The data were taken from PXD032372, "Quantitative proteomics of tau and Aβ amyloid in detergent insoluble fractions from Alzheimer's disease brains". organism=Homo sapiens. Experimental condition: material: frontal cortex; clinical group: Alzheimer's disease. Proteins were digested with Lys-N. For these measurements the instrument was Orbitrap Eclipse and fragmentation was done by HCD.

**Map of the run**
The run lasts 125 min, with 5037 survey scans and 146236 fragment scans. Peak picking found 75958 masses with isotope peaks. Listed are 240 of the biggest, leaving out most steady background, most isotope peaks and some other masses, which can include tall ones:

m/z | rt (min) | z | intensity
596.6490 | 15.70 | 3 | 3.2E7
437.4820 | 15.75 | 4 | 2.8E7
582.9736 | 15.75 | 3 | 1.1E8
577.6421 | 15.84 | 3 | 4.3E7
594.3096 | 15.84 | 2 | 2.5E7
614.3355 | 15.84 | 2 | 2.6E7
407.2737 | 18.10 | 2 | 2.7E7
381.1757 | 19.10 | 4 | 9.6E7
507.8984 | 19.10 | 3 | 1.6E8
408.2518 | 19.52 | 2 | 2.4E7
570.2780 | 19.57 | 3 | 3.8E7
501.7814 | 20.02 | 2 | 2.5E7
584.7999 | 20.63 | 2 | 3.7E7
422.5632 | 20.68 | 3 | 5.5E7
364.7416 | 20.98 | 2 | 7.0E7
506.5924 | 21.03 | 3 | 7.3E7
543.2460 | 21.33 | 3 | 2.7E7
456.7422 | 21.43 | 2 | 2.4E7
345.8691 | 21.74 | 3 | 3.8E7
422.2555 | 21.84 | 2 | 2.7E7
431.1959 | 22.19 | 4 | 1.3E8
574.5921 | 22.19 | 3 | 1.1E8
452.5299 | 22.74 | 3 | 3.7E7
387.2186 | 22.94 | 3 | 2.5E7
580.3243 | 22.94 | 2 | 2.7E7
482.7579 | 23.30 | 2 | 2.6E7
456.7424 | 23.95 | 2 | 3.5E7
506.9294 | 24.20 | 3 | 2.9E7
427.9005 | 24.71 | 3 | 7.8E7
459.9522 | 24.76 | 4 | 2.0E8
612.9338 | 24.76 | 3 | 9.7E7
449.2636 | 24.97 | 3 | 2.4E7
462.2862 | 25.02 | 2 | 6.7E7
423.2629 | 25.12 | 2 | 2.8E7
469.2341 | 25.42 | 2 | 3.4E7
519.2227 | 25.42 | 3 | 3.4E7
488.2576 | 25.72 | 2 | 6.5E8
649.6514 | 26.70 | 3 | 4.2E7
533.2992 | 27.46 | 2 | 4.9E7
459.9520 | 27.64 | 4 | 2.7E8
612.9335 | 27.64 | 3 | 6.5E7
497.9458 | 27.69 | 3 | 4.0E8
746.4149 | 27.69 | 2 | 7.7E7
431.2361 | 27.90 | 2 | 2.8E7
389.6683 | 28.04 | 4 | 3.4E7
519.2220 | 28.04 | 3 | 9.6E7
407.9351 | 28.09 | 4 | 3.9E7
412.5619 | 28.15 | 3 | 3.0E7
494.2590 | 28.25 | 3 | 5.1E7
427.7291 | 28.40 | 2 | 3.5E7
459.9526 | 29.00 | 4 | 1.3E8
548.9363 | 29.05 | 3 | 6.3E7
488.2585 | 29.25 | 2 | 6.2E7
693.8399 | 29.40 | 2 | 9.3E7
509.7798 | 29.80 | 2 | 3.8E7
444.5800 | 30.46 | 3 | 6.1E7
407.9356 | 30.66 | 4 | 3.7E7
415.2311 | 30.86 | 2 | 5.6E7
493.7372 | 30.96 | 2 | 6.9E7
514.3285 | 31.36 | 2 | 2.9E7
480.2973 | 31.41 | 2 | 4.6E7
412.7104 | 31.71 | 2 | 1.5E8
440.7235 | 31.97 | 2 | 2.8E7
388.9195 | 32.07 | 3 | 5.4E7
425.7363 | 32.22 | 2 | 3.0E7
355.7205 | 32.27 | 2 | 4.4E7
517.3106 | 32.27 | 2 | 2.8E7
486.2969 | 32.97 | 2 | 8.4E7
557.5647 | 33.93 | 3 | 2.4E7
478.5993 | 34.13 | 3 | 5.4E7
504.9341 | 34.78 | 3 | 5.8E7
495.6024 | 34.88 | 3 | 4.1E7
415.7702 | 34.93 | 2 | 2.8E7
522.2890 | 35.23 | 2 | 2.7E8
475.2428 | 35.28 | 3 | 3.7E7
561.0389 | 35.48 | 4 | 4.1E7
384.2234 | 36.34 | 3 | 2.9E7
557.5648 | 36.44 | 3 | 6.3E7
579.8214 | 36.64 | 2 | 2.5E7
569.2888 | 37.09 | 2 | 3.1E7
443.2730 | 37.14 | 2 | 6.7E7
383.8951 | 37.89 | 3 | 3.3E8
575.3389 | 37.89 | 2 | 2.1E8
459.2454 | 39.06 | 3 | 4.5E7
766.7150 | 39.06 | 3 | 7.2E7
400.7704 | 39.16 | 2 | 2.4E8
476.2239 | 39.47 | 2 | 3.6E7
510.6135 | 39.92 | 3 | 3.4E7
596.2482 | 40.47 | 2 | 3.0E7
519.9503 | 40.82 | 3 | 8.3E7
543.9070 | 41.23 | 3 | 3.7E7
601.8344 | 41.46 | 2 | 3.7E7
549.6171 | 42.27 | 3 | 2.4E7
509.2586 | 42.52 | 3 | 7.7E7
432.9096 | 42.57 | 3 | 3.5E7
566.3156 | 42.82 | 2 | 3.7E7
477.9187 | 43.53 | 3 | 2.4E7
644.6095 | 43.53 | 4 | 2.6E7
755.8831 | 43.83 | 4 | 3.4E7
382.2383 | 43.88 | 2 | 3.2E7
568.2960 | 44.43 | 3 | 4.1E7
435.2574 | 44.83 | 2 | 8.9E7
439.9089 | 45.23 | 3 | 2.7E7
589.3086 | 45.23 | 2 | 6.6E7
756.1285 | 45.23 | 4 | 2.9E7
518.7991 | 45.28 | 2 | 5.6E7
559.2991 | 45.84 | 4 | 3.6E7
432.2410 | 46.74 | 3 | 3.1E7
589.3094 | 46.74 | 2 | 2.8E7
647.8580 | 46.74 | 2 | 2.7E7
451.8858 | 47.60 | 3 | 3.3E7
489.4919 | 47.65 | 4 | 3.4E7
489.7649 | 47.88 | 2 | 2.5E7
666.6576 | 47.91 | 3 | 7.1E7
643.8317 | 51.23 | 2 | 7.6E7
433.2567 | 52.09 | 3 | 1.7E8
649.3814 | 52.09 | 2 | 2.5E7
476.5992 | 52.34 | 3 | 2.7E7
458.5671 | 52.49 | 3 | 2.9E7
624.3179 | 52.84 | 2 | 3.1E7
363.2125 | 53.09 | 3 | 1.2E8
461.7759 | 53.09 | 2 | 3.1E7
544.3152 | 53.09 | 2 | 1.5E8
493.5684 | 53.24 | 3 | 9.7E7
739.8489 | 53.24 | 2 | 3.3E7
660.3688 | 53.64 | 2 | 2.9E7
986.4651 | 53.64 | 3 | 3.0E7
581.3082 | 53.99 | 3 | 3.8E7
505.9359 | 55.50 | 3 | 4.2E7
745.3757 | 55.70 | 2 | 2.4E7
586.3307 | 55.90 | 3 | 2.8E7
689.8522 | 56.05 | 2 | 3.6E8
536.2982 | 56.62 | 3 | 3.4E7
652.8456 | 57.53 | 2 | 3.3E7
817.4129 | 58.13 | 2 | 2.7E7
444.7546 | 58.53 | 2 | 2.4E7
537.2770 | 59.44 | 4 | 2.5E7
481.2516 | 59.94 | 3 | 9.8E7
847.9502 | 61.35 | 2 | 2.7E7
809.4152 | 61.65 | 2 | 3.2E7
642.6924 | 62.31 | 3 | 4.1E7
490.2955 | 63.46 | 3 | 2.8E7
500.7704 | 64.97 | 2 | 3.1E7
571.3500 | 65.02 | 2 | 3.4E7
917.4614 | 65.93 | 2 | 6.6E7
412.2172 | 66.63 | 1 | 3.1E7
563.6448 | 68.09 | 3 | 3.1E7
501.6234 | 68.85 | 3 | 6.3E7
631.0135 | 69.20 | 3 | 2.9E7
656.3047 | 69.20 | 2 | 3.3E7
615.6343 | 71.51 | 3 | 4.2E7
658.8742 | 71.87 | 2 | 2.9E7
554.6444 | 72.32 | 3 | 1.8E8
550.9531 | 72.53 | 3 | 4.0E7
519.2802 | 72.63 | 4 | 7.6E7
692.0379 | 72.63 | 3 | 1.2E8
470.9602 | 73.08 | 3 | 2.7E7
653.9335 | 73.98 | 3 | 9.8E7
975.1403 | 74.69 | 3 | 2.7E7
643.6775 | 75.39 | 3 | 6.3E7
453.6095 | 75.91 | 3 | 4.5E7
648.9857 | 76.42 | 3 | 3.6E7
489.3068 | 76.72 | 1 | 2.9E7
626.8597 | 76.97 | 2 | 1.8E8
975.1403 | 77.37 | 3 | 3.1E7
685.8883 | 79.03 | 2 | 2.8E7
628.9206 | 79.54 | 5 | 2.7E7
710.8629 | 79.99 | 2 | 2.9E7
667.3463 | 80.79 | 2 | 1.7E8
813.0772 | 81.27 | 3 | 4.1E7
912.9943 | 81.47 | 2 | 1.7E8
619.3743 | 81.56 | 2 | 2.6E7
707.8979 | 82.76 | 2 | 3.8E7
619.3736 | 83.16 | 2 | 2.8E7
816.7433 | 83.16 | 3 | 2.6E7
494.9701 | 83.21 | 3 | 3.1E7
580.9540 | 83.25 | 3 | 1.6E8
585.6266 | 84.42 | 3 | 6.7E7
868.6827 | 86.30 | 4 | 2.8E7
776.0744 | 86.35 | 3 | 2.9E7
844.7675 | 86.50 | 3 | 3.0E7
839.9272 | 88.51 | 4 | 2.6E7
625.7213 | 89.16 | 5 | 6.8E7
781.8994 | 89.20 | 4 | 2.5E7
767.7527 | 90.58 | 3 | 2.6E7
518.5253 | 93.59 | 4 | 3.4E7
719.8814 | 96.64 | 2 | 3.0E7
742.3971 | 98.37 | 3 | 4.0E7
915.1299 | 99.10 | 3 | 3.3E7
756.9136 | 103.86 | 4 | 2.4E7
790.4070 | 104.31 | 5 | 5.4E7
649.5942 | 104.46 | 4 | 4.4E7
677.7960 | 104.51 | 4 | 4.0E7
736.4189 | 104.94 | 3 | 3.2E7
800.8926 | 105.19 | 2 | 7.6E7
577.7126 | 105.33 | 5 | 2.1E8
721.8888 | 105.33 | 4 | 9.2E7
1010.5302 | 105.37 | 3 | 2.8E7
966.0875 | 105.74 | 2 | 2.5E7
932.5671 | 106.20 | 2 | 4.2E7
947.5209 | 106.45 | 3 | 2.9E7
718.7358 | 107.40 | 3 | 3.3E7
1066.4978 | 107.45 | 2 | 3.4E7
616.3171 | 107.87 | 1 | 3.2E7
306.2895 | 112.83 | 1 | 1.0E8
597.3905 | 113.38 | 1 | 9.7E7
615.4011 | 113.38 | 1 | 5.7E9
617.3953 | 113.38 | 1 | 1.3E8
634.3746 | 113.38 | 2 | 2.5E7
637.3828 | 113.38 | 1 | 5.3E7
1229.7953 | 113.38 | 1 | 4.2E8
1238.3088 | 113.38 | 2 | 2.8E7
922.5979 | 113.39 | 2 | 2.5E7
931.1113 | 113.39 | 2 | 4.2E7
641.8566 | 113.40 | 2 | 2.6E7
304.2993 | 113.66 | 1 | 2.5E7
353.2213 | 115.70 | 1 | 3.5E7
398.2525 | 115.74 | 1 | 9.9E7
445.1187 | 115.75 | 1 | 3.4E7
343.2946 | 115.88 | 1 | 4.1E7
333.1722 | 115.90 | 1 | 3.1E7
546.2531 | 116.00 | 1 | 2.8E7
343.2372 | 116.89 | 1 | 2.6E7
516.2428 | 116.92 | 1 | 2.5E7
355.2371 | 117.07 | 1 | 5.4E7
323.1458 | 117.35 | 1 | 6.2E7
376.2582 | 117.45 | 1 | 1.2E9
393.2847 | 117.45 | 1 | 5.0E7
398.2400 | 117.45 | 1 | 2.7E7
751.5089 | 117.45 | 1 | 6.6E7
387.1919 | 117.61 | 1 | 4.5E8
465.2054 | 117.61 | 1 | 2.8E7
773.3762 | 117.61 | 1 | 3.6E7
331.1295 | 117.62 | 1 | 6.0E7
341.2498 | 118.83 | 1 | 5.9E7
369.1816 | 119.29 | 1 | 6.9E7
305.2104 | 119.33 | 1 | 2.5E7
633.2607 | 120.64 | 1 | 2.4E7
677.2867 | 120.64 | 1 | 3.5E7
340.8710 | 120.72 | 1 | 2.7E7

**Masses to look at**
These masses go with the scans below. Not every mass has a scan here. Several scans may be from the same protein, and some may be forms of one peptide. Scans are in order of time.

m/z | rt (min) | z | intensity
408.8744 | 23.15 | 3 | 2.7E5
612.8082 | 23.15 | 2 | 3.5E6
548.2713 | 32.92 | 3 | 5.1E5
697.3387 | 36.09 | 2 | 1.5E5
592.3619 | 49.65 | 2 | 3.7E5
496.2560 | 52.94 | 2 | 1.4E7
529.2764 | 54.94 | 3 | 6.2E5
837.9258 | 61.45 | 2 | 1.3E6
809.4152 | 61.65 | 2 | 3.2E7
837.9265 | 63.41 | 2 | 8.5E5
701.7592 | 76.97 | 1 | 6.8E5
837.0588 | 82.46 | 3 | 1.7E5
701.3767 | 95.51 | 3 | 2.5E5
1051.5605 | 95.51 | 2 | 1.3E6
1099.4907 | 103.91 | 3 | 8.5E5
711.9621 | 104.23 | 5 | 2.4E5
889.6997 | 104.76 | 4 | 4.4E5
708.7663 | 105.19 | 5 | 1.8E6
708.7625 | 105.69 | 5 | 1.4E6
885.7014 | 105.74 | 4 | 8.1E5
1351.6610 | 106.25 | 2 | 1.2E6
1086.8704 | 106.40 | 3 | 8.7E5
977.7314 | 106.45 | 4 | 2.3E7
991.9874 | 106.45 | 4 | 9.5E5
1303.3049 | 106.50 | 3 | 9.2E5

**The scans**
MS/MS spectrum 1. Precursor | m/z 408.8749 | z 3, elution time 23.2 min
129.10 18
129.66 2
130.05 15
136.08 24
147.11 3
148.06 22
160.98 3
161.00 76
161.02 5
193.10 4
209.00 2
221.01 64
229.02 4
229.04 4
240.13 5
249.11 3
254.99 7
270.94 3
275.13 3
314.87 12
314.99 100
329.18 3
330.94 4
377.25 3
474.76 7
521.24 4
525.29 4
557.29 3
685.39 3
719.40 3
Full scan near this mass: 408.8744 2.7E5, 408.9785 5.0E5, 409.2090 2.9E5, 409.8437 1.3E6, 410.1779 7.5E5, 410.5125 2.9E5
Fragment assignments: 148.06 -> y1; 249.11 -> y2; 329.18 -> b3; 557.29 -> b5; 685.39 -> b6; 130.05 -> y1-18; 240.13 -> b2-18; 136.08 -> immonium Y
Leading candidate: KEAIDKAGYTE
Conf.: high

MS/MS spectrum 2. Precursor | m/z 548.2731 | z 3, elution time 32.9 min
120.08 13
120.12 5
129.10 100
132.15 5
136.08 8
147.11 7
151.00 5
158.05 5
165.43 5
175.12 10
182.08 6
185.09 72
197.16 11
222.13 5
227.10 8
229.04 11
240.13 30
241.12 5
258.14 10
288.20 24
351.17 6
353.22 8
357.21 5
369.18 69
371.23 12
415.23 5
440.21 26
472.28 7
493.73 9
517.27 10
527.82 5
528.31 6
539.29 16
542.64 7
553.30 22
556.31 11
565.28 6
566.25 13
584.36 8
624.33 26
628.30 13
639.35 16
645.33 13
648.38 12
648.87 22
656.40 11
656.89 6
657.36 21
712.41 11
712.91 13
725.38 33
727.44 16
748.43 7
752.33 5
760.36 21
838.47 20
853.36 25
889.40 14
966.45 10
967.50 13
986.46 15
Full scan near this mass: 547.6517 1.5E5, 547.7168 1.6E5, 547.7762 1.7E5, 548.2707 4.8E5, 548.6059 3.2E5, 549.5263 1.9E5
Fragment assignments: 175.12 -> y1; 288.20 -> y2; 517.27 -> y4; 645.33 -> y5; 760.36 -> y6; 889.40 -> y7; 986.46 -> y8; 493.73 -> y8^2; 556.31 -> b5; 657.36 -> b6; 628.30 -> y5-17; 240.13 -> b2-17; 120.08 -> b2-18^2; 539.29 -> b5-17; 639.35 -> b6-18; 528.31 -> a5
Leading candidate: KQGIETPEDQNDLR
Conf.: high

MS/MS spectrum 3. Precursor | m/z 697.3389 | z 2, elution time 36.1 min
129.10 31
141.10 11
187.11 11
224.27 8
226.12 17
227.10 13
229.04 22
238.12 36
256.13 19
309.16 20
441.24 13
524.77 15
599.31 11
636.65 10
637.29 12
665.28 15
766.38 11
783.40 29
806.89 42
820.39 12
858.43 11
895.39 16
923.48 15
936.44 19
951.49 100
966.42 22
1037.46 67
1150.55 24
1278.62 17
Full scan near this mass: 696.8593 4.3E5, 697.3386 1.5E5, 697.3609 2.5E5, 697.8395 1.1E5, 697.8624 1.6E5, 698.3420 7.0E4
Fragment assignments: 637.29 -> b7; 895.39 -> b11; 966.42 -> b12; 1037.46 -> b13; 1150.55 -> b14; 1278.62 -> b15; 226.12 -> y2-18; 227.10 -> y2-17; 256.13 -> b3-17
Leading candidate: KGSSGGYGSGGAALQP
Conf.: fairly high

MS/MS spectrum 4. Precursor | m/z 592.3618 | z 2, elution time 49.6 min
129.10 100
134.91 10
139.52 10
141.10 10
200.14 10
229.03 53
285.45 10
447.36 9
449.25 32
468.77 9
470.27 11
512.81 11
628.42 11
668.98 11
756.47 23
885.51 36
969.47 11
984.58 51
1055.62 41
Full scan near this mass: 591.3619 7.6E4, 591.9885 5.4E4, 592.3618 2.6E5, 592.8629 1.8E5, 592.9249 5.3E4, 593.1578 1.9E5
Fragment assignments: 628.42 -> y5; 756.47 -> y6; 885.51 -> y7; 984.58 -> y8; 1055.62 -> y9; 200.14 -> b2; 470.27 -> b8^2
Leading candidate: KAVEQIRNIL
Conf.: high

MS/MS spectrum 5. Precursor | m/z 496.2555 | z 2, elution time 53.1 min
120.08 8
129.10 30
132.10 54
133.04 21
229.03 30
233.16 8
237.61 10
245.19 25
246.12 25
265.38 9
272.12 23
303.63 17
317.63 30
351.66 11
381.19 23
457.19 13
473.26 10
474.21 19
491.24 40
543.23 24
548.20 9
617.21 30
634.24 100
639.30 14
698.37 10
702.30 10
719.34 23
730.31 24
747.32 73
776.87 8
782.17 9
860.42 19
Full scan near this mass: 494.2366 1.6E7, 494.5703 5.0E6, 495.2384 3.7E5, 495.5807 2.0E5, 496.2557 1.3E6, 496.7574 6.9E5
Fragment assignments: 132.10 -> y1; 245.19 -> y2; 474.21 -> b4; 237.61 -> b4^2; 634.24 -> b5; 317.63 -> b5^2; 747.32 -> b6; 860.42 -> b7; 457.19 -> b4-17; 617.21 -> b5-17; 730.31 -> b6-17; 548.20 -> int C[+57.0215]NC[+57.0215]L; 133.04 -> immonium C(cam)
Leading candidate: KAC[+57.0215]NC[+57.0215]LLL
Conf.: high

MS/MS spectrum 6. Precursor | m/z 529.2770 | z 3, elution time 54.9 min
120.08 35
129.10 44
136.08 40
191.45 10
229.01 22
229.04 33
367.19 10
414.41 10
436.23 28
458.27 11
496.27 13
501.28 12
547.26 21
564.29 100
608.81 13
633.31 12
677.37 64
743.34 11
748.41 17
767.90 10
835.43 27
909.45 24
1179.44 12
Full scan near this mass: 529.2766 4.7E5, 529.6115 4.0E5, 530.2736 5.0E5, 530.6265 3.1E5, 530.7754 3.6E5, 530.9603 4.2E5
Fragment assignments: 436.23 -> y3; 564.29 -> y4; 677.37 -> y5; 748.41 -> y6; 835.43 -> y7; 909.45 -> b8; 547.26 -> y4-17; 367.19 -> b6-18^2; 120.08 -> immonium F
Leading candidate: KFIC[+57.0215]TTSAIQNRF
Conf.: fairly high

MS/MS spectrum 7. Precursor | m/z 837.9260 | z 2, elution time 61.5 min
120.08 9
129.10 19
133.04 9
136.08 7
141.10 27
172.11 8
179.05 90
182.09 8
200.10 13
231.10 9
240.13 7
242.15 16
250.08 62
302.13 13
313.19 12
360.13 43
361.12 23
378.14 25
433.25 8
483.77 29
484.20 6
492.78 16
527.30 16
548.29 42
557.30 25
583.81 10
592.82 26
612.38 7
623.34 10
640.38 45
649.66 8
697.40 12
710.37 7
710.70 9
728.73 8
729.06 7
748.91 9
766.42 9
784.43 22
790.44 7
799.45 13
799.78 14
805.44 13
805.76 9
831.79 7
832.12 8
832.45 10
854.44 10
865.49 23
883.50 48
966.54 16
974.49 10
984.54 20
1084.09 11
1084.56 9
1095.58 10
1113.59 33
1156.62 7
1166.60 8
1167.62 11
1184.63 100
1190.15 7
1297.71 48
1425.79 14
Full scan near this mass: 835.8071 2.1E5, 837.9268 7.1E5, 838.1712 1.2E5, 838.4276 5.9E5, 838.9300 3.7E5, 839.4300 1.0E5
Fragment assignments: none
Leading candidate: unknown

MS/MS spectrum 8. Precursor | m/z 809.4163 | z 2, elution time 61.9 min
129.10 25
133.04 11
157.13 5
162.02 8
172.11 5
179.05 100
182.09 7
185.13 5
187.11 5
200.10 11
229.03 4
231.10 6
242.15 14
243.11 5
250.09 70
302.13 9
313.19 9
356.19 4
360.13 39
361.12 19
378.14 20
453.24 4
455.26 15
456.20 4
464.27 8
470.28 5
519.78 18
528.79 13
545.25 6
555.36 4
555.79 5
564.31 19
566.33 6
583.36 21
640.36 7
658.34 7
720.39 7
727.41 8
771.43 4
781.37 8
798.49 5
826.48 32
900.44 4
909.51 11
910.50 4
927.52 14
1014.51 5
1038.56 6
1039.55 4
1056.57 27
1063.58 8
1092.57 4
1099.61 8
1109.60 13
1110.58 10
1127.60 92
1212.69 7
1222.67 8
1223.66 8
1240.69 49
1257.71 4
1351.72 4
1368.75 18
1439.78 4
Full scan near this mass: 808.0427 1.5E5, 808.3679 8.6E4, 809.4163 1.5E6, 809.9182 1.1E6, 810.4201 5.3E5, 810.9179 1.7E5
Fragment assignments: 179.05 -> y1; 250.09 -> y2; 378.14 -> y3; 583.36 -> b5; 727.41 -> b7; 826.48 -> b8; 927.52 -> b9; 464.27 -> b9^2; 1056.57 -> b10; 528.79 -> b10^2; 1127.60 -> b11; 564.31 -> b11^2; 1240.69 -> b12; 1368.75 -> b13; 1439.78 -> b14; 720.39 -> b14^2; 360.13 -> y3-18; 361.12 -> y3-17; 453.24 -> b4-17; 566.33 -> b5-17; 909.51 -> b9-18; 910.50 -> b9-17; 455.26 -> b9-18^2; 1038.56 -> b10-18; 1039.55 -> b10-17; 519.78 -> b10-18^2; 1109.60 -> b11-18; 1110.58 -> b11-17; 555.79 -> b11-17^2; 1222.67 -> b12-18; 1223.66 -> b12-17; 1351.72 -> b13-17; 798.49 -> a8; 1099.61 -> a11; 1212.69 -> a12; 157.13 -> int AI-28; 172.11 -> int QA-28; 185.13 -> int AI; 187.11 -> int SV; 200.10 -> int QA; 231.10 -> int TE; 242.15 -> int QI; 243.11 -> int NQ; 302.13 -> int TEA; 313.19 -> int AIQ; 356.19 -> int NQI; 133.04 -> immonium C(cam)
Leading candidate: KVNQIGSVTEAIQAC[+57.0215]
Conf.: high

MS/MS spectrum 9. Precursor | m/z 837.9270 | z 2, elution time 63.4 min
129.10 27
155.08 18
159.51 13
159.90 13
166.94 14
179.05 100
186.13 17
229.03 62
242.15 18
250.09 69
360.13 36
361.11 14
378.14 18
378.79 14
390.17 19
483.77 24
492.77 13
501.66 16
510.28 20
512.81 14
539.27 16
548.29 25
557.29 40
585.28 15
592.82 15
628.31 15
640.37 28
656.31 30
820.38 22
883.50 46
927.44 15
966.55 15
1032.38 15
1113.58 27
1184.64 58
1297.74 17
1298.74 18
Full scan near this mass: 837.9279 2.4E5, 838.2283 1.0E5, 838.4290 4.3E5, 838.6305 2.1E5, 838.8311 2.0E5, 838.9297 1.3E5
Fragment assignments: 179.05 -> y1; 250.09 -> y2; 378.14 -> y3; 186.13 -> b1; 640.37 -> b5; 883.50 -> b8; 492.77 -> b9^2; 1113.58 -> b10; 1184.64 -> b11; 592.82 -> b11^2; 360.13 -> y3-18; 361.11 -> y3-17; 510.28 -> b4-17; 966.55 -> b9-18; 483.77 -> b9-18^2; 548.29 -> b10-18^2; 242.15 -> int QI
Leading candidate: [+57.0215]-KVNQIGSVTEAIQAC[+57.0215]
Conf.: low
Lower-ranked matches: K[+57.0215]VNQIGSVTEAIQAC[+57.0215] (very low)

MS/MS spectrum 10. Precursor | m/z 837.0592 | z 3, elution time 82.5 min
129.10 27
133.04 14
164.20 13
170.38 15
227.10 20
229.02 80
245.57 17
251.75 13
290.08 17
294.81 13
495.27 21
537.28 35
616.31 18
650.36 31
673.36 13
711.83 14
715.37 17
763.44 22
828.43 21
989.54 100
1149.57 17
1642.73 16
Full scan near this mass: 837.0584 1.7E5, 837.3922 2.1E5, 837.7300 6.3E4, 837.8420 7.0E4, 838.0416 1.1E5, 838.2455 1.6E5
Fragment assignments: 537.28 -> y5; 650.36 -> y6; 763.44 -> y7; 989.54 -> y9; 495.27 -> y9^2; 1149.57 -> y10; 715.37 -> b6; 227.10 -> int PE; 290.08 -> int C[+57.0215]E; 133.04 -> immonium C(cam)
Leading candidate: KC[+57.0215]NQIANELC[+57.0215]EC[+57.0215]PELLGSAFR
Conf.: fairly high

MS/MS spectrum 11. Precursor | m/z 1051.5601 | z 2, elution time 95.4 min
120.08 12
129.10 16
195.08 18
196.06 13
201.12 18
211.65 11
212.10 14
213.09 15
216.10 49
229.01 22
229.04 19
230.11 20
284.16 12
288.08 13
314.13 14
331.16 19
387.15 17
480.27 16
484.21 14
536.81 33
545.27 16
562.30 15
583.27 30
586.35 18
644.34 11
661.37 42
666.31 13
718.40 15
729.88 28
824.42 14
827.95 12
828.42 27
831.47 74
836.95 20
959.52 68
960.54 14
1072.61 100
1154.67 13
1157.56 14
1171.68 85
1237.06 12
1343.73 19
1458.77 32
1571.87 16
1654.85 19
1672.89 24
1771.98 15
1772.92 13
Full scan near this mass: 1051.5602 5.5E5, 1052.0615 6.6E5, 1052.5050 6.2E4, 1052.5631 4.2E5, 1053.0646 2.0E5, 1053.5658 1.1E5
Fragment assignments: 230.11 -> y2; 331.16 -> y3; 1654.85 -> y16; 562.30 -> b5; 661.37 -> b6; 718.40 -> b7; 831.47 -> b8; 959.52 -> b9; 1072.61 -> b10; 536.81 -> b10^2; 1171.68 -> b11; 586.35 -> b11^2; 1343.73 -> b13; 1458.77 -> b14; 729.88 -> b14^2; 1571.87 -> b15; 1672.89 -> b16; 836.95 -> b16^2; 1771.98 -> b17; 212.10 -> y2-18; 213.09 -> y2-17; 314.13 -> y3-17; 545.27 -> b5-17; 644.34 -> b6-17; 1154.67 -> b11-17; 827.95 -> b16-18^2; 828.42 -> b16-17^2; 201.12 -> int TV; 216.10 -> int TN; 288.08 -> int GDD; 387.15 -> int VGDD; 120.08 -> immonium F
Leading candidate: KFTANVGIQIVGDDLTVTNP
Conf.: high

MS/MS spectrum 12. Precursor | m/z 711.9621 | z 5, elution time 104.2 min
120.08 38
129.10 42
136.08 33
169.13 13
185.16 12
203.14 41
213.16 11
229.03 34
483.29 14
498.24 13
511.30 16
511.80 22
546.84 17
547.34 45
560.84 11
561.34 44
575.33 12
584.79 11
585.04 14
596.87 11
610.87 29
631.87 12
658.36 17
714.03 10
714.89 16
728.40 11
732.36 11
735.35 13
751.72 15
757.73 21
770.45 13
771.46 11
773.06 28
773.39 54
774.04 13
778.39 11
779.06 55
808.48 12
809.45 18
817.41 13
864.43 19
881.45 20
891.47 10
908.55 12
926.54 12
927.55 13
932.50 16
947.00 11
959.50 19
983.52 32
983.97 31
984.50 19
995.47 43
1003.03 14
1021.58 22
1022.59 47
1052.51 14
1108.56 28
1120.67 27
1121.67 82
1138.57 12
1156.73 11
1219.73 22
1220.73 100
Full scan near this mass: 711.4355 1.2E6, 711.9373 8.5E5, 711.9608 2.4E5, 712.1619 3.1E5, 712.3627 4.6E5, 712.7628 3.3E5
Fragment assignments: 779.06 -> y21^3; 864.43 -> b7; 995.47 -> b8; 498.24 -> b8^2; 1108.56 -> b9; 881.45 -> b16^2; 120.08 -> immonium F; 136.08 -> immonium Y
Leading candidate: KLAM[+15.9949]QEFMILPVGAESFRDAM[+15.9949]RLGAEVYHTL
Conf.: low

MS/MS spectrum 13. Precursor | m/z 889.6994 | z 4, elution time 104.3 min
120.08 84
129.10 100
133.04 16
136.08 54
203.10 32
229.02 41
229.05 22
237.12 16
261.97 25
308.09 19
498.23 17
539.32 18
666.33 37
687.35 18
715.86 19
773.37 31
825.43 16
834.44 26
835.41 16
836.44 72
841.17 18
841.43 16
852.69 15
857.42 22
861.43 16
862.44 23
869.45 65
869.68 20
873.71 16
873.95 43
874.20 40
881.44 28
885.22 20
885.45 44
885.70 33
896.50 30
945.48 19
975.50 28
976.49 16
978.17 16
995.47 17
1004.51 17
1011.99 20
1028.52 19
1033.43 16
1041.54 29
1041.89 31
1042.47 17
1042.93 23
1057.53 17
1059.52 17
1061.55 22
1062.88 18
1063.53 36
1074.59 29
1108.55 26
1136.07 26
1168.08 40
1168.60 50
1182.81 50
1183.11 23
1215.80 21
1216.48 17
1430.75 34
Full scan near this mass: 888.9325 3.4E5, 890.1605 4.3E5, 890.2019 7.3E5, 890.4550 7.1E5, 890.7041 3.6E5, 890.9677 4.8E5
Fragment assignments: 1168.08 -> y21^2; 995.47 -> b8; 498.23 -> b8^2; 1108.55 -> b9; 881.44 -> b16^2; 975.50 -> b26^3; 1062.88 -> b28^3; 1136.07 -> y21-64^2; 885.22 -> precursor-18^4; 885.45 -> precursor-17^4; 120.08 -> immonium F; 136.08 -> immonium Y; 885.70 -> precursor-17^4 M+1
Leading candidate: KLAMQEFM[+15.9949]ILPVGAESFRDAM[+15.9949]RLGAEVYHTL
Conf.: very low
Lower-ranked matches: KLAM[+15.9949]QEFMILPVGAESFRDAM[+15.9949]RLGAEVYHTL (very low)

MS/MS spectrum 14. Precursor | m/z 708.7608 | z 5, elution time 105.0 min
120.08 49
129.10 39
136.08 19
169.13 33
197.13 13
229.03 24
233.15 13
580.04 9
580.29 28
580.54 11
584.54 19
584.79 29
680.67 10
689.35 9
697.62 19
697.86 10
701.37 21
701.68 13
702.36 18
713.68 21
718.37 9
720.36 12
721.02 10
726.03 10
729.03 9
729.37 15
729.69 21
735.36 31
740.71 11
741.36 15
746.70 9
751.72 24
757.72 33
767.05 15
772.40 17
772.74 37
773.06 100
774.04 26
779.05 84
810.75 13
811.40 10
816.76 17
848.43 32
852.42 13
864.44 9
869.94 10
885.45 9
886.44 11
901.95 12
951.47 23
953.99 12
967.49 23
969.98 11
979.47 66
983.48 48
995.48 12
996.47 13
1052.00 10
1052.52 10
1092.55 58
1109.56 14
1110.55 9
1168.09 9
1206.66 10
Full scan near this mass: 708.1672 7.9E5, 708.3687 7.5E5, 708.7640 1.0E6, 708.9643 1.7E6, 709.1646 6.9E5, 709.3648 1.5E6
Fragment assignments: 233.15 -> y2; 713.68 -> y19^3; 746.70 -> y20^3; 1168.09 -> y21^2; 779.05 -> y21^3; 816.76 -> y22^3; 701.37 -> b6; 848.43 -> b7; 979.47 -> b8; 1092.55 -> b9; 1110.55 -> y20-18^2; 864.44 -> b16-18^2; 1109.56 -> b20-17^2; 120.08 -> immonium F; 136.08 -> immonium Y
Leading candidate: KLAMQEFMILPVGAESFRDAM[+15.9949]RLGAEVYHTL
Conf.: fairly high

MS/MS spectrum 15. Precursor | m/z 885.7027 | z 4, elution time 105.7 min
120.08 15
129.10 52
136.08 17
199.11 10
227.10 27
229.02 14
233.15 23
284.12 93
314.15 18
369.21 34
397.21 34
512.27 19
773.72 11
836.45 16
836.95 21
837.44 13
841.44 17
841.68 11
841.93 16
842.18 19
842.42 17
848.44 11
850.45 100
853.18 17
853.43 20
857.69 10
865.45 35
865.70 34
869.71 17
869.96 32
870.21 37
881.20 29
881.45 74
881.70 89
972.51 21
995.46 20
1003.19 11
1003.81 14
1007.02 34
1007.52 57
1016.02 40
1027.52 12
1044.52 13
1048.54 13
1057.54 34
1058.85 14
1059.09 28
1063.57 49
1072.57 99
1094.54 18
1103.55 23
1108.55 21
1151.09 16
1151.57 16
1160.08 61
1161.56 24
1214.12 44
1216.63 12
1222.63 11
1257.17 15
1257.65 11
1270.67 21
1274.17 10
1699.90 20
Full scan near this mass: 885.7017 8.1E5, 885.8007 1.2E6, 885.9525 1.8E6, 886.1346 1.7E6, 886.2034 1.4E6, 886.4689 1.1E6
Fragment assignments: 233.15 -> y2; 1160.08 -> y21^2; 773.72 -> y21^3; 1216.63 -> y22^2; 848.44 -> b7; 995.46 -> b8; 1108.55 -> b9; 881.45 -> b16^2; 1003.19 -> b27^3; 1057.54 -> b28^3; 1151.09 -> y21-18^2; 1151.57 -> y21-17^2; 869.71 -> precursor-64^4; 881.20 -> precursor-18^4; 120.08 -> immonium F; 136.08 -> immonium Y; 869.96 -> precursor-64^4 M+1; 870.21 -> precursor-64^4 M+2
Leading candidate: KLAMQEFM[+15.9949]ILPVGAESFRDAMRLGAEVYHTL
Conf.: fairly high

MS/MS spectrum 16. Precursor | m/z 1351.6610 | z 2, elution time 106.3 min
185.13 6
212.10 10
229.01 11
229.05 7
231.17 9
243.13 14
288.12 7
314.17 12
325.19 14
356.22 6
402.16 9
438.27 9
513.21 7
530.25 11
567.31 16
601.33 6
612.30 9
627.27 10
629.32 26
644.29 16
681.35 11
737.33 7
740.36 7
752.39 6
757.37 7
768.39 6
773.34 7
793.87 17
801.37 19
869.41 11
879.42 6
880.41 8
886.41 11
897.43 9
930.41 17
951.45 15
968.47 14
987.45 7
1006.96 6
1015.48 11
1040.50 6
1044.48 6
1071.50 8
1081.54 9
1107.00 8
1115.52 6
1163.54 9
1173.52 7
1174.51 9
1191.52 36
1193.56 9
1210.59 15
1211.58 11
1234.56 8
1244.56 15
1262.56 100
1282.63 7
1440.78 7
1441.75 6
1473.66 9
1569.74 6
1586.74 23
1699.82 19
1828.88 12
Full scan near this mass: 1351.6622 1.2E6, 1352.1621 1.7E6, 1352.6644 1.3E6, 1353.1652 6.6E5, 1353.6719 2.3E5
Fragment assignments: 231.17 -> y2; 530.25 -> b5; 629.32 -> b6; 801.37 -> b8; 930.41 -> b9; 987.45 -> b10; 1191.52 -> b12; 1262.56 -> b13; 1473.66 -> b15; 737.33 -> b15^2; 1586.74 -> b16; 793.87 -> b16^2; 1699.82 -> b17; 1828.88 -> b18; 1015.48 -> b20^2; 1115.52 -> b22^2; 612.30 -> b6-17; 1173.52 -> b12-18; 1174.51 -> b12-17; 1244.56 -> b13-18; 1006.96 -> b20-17^2; 1107.00 -> b22-17^2; 1163.54 -> b23-17^2; 601.33 -> a6; 1234.56 -> a13; 185.13 -> int AL; 212.10 -> int PN; 243.13 -> int LE; 288.12 -> int DAT; 314.17 -> int EAL; 325.19 -> int PNI; 356.22 -> int ILE; 402.16 -> int DATN; 438.27 -> int PNIL; 567.31 -> int PNILE
Leading candidate: KDATNVGDEGGFAPNILENSEALELV
Conf.: high

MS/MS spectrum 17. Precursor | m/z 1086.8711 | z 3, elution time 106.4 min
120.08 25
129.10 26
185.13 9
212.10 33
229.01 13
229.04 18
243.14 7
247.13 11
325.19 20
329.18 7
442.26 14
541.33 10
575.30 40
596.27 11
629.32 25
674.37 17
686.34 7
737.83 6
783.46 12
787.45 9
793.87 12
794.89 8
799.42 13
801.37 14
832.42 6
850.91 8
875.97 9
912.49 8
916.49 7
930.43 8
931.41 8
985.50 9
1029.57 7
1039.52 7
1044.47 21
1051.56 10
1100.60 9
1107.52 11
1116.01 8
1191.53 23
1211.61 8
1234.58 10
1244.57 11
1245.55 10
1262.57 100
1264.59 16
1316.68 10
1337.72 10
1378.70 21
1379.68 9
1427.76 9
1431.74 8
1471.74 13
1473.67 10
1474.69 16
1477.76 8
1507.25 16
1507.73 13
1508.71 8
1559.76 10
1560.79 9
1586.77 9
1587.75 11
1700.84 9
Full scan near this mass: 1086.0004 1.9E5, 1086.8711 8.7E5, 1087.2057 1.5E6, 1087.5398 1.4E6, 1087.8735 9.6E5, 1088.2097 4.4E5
Relative to scan 16, this peptide measures about 556.28 Da heavier. Shared peaks include that scan's b6, b8, b9, b12, b13, b15, b16 and b16^2. Shifted by that mass: that scan's y2 to 787.45 (y7 here).
Fragment assignments: 247.13 -> y2; 575.30 -> y5; 674.37 -> y6; 787.45 -> y7; 916.49 -> y8; 1029.57 -> y9; 1100.60 -> y10; 1316.68 -> y12; 1559.76 -> y14; 629.32 -> b6; 686.34 -> b7; 801.37 -> b8; 930.43 -> b9; 1044.47 -> b11; 1191.53 -> b12; 596.27 -> b12^2; 1262.57 -> b13; 1473.67 -> b15; 1586.77 -> b16; 793.87 -> b16^2; 329.18 -> y6-17^2; 1244.57 -> b13-18; 1245.55 -> b13-17; 185.13 -> int AL; 212.10 -> int PN; 325.19 -> int PNI; 442.26 -> int KEAI; 120.08 -> immonium F
Leading candidate: KDATNVGDEGGFAPNILENSEALELVKEAID
Conf.: high

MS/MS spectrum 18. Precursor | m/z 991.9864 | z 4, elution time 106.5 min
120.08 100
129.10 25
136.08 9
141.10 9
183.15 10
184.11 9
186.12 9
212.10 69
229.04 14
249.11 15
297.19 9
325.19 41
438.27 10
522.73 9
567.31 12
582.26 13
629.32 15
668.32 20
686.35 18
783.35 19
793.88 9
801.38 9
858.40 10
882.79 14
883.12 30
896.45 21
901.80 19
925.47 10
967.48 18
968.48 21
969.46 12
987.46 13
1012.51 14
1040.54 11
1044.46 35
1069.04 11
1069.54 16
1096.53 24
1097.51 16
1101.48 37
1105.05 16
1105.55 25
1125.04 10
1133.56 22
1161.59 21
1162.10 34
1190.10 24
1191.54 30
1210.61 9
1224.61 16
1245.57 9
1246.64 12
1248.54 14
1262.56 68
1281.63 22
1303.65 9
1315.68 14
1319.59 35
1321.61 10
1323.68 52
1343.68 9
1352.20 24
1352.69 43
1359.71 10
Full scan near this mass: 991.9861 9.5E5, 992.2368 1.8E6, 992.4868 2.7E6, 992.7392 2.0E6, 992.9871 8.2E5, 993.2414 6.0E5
Fragment assignments: 249.11 -> y2; 668.32 -> y6; 783.35 -> y7; 896.45 -> y8; 967.48 -> y9; 1096.53 -> y10; 1224.61 -> y11; 1323.68 -> y12; 1069.04 -> y19^2; 1133.56 -> y20^2; 1190.10 -> y21^2; 1246.64 -> y22^2; 1303.65 -> y23^2; 1352.20 -> y24^2; 901.80 -> y24^3; 925.47 -> y25^3; 1012.51 -> y28^3; 629.32 -> b6; 686.35 -> b7; 801.38 -> b8; 1044.46 -> b11; 522.73 -> b11^2; 1191.54 -> b12; 1262.56 -> b13; 793.88 -> b16^2; 1321.61 -> b25^2; 1125.04 -> y20-17^2; 1343.68 -> y24-17^2; 184.11 -> int PN-28; 212.10 -> int PN; 325.19 -> int PNI; 438.27 -> int PNIL; 567.31 -> int PNILE; 120.08 -> immonium F; 136.08 -> immonium Y; 968.48 -> y9 M+1; 1069.54 -> y19^2 M+1; 1352.69 -> y24^2 M+1
Leading candidate: KDATNVGDEGGFAPNILENSE[+57.0215]ALELVKEAIDKAGYTE
Conf.: very low
Lower-ranked matches: KDATNVGDEGGFAPNILENSEALE[+57.0215]LVKEAIDKAGYTE (very low); KDATNVGDEGGFAPNILE[+57.0215]NSEALELVKEAIDKAGYTE (very low)

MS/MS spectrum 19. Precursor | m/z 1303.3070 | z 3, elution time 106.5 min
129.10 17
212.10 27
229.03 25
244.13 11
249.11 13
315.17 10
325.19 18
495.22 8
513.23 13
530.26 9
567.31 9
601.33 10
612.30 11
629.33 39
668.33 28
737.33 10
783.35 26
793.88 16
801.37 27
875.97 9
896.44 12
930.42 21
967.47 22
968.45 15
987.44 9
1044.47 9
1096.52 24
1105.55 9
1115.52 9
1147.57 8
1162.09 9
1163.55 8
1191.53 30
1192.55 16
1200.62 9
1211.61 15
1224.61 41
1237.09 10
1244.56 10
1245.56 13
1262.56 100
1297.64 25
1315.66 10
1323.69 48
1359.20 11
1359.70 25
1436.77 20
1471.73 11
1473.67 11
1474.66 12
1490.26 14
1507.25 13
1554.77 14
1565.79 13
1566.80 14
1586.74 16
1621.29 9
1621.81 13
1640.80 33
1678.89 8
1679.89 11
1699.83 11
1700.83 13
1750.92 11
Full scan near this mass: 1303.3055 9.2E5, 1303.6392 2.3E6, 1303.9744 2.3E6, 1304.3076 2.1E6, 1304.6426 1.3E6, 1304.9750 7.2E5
Against scan 17, this peptide measures about 649.31 Da heavier. The peaks in common include that scan's b8, b9, b11, b12, b13, b15, b16 and b16^2. Moved by the same mass: scan 17's y2 to 896.44 (y8 here), y5 to 1224.61 (y11 here), y6 to 1323.69 (y12 here), y7 to 1436.77 (y13 here), y8 to 1565.79 (y14 here).
Fragment assignments: 249.11 -> y2; 668.33 -> y6; 783.35 -> y7; 896.44 -> y8; 967.47 -> y9; 1096.52 -> y10; 1224.61 -> y11; 1323.69 -> y12; 1436.77 -> y13; 1565.79 -> y14; 1678.89 -> y15; 1359.20 -> y25^2; 244.13 -> b2; 315.17 -> b3; 530.26 -> b5; 629.33 -> b6; 801.37 -> b8; 930.42 -> b9; 987.44 -> b10; 1044.47 -> b11; 1191.53 -> b12; 1262.56 -> b13; 1473.67 -> b15; 737.33 -> b15^2; 1586.74 -> b16; 793.88 -> b16^2; 1699.83 -> b17; 1115.52 -> b22^2; 513.23 -> b5-17; 612.30 -> b6-17; 1244.56 -> b13-18; 1163.55 -> b23-17^2; 1554.77 -> b30-17^2; 601.33 -> a6; 1297.64 -> precursor-17^3; 212.10 -> int PN; 325.19 -> int PNI; 1245.56 -> b13-18 M+1; 1359.70 -> y25^2 M+1; 1474.66 -> b15 M+1; 1566.80 -> y14 M+1; 1679.89 -> y15 M+1; 1700.83 -> b17 M+1
Leading candidate: KDATNVGDEGGFAPNILENSEALELVKEAIDKAGYTE
Conf.: high

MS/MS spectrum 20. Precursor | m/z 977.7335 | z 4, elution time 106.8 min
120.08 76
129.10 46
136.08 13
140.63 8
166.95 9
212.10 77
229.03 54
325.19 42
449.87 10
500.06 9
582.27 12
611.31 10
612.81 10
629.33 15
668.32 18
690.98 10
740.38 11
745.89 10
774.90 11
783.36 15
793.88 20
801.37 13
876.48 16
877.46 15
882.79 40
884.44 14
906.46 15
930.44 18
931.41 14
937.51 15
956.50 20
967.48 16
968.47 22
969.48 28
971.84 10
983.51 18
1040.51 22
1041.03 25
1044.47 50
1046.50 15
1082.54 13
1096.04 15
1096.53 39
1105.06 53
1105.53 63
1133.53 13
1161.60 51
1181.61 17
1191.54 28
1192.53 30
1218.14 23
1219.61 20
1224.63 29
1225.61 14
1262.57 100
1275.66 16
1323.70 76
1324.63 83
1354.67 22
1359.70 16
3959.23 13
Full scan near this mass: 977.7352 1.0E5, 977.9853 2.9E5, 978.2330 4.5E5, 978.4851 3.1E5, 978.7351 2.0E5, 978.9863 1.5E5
The same neutral mass as scan 19, at another charge and at about the same time. Recurring here: that scan's b13, b16^2, y6, y7, y9, y10, y11 and y12.
Fragment assignments: 668.32 -> y6; 783.36 -> y7; 967.48 -> y9; 1096.53 -> y10; 1224.63 -> y11; 612.81 -> y11^2; 1323.70 -> y12; 983.51 -> y18^2; 1040.51 -> y19^2; 1105.06 -> y20^2; 1161.60 -> y21^2; 1218.14 -> y22^2; 882.79 -> y24^3; 906.46 -> y25^3; 629.33 -> b6; 801.37 -> b8; 930.44 -> b9; 1044.47 -> b11; 1191.54 -> b12; 1262.57 -> b13; 793.88 -> b16^2; 774.90 -> y14-17^2; 1096.04 -> y20-18^2; 611.31 -> b6-18; 212.10 -> int PN; 325.19 -> int PNI; 120.08 -> immonium F; 136.08 -> immonium Y
Leading candidate: KDATNVGDEGGFAPNILENSEALELVKEAIDKAGYTE
Conf.: fairly high

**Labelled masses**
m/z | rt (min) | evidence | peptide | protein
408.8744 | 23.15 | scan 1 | KEAIDKAGYTE | ENO2
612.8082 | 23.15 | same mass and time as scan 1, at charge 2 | KEAIDKAGYTE | ENO2
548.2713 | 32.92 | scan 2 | KQGIETPEDQNDLR | SF1
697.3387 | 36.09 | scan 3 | KGSSGGYGSGGAALQP | WIPF2
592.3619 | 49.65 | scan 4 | KAVEQIRNIL | SF1
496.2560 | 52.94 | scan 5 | KAC[+57.0215]NC[+57.0215]LLL | ENO2 (or a close relative)
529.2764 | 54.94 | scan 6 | KFIC[+57.0215]TTSAIQNRF | ACLY
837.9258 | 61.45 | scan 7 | unknown | -
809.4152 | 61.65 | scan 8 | KVNQIGSVTEAIQAC[+57.0215] | ENO2
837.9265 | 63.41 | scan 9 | [+57.0215]-KVNQIGSVTEAIQAC[+57.0215] (only a guess) | ENO2, if the peptide is right
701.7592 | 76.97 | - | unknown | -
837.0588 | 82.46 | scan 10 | KC[+57.0215]NQIANELC[+57.0215]EC[+57.0215]PELLGSAFR | GCLC
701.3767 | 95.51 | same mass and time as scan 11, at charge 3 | KFTANVGIQIVGDDLTVTNP | ENO2
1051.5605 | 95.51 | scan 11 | KFTANVGIQIVGDDLTVTNP | ENO2
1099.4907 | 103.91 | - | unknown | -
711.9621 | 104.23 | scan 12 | KLAM[+15.9949]QEFMILPVGAESFRDAM[+15.9949]RLGAEVYHTL (uncertain) | ENO2, if the peptide is right
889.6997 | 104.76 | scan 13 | KLAMQEFM[+15.9949]ILPVGAESFRDAM[+15.9949]RLGAEVYHTL (only a guess) | ENO2, if the peptide is right
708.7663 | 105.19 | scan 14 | KLAMQEFMILPVGAESFRDAM[+15.9949]RLGAEVYHTL | ENO2
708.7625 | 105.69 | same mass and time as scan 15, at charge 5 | KLAMQEFM[+15.9949]ILPVGAESFRDAMRLGAEVYHTL | ENO2
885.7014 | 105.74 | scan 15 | KLAMQEFM[+15.9949]ILPVGAESFRDAMRLGAEVYHTL | ENO2
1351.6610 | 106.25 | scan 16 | KDATNVGDEGGFAPNILENSEALELV | ENO2
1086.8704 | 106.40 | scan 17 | KDATNVGDEGGFAPNILENSEALELVKEAID | ENO2
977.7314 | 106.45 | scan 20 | KDATNVGDEGGFAPNILENSEALELVKEAIDKAGYTE | ENO2
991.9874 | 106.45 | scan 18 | KDATNVGDEGGFAPNILENSE[+57.0215]ALELVKEAIDKAGYTE (only a guess) | ENO2, if the peptide is right
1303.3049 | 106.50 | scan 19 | KDATNVGDEGGFAPNILENSEALELVKEAIDKAGYTE | ENO2

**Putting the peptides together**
- Scans 1, 5, 8, 11, 14, 15, 16, 17, 19 and 20: 8 peptides of Gamma-enolase (ENO2, P09104). These scans cover residues 162-192, 202-238, 306-325 and 335-357 of its 434 residues. 1 of the peptides could also come from a close relative. Scans 9, 12, 13 and 18 may belong here too.
- Scans 2 and 4: 2 peptides of Splicing factor 1 (SF1, Q15637). These scans cover residues 217-240 of its 639 residues.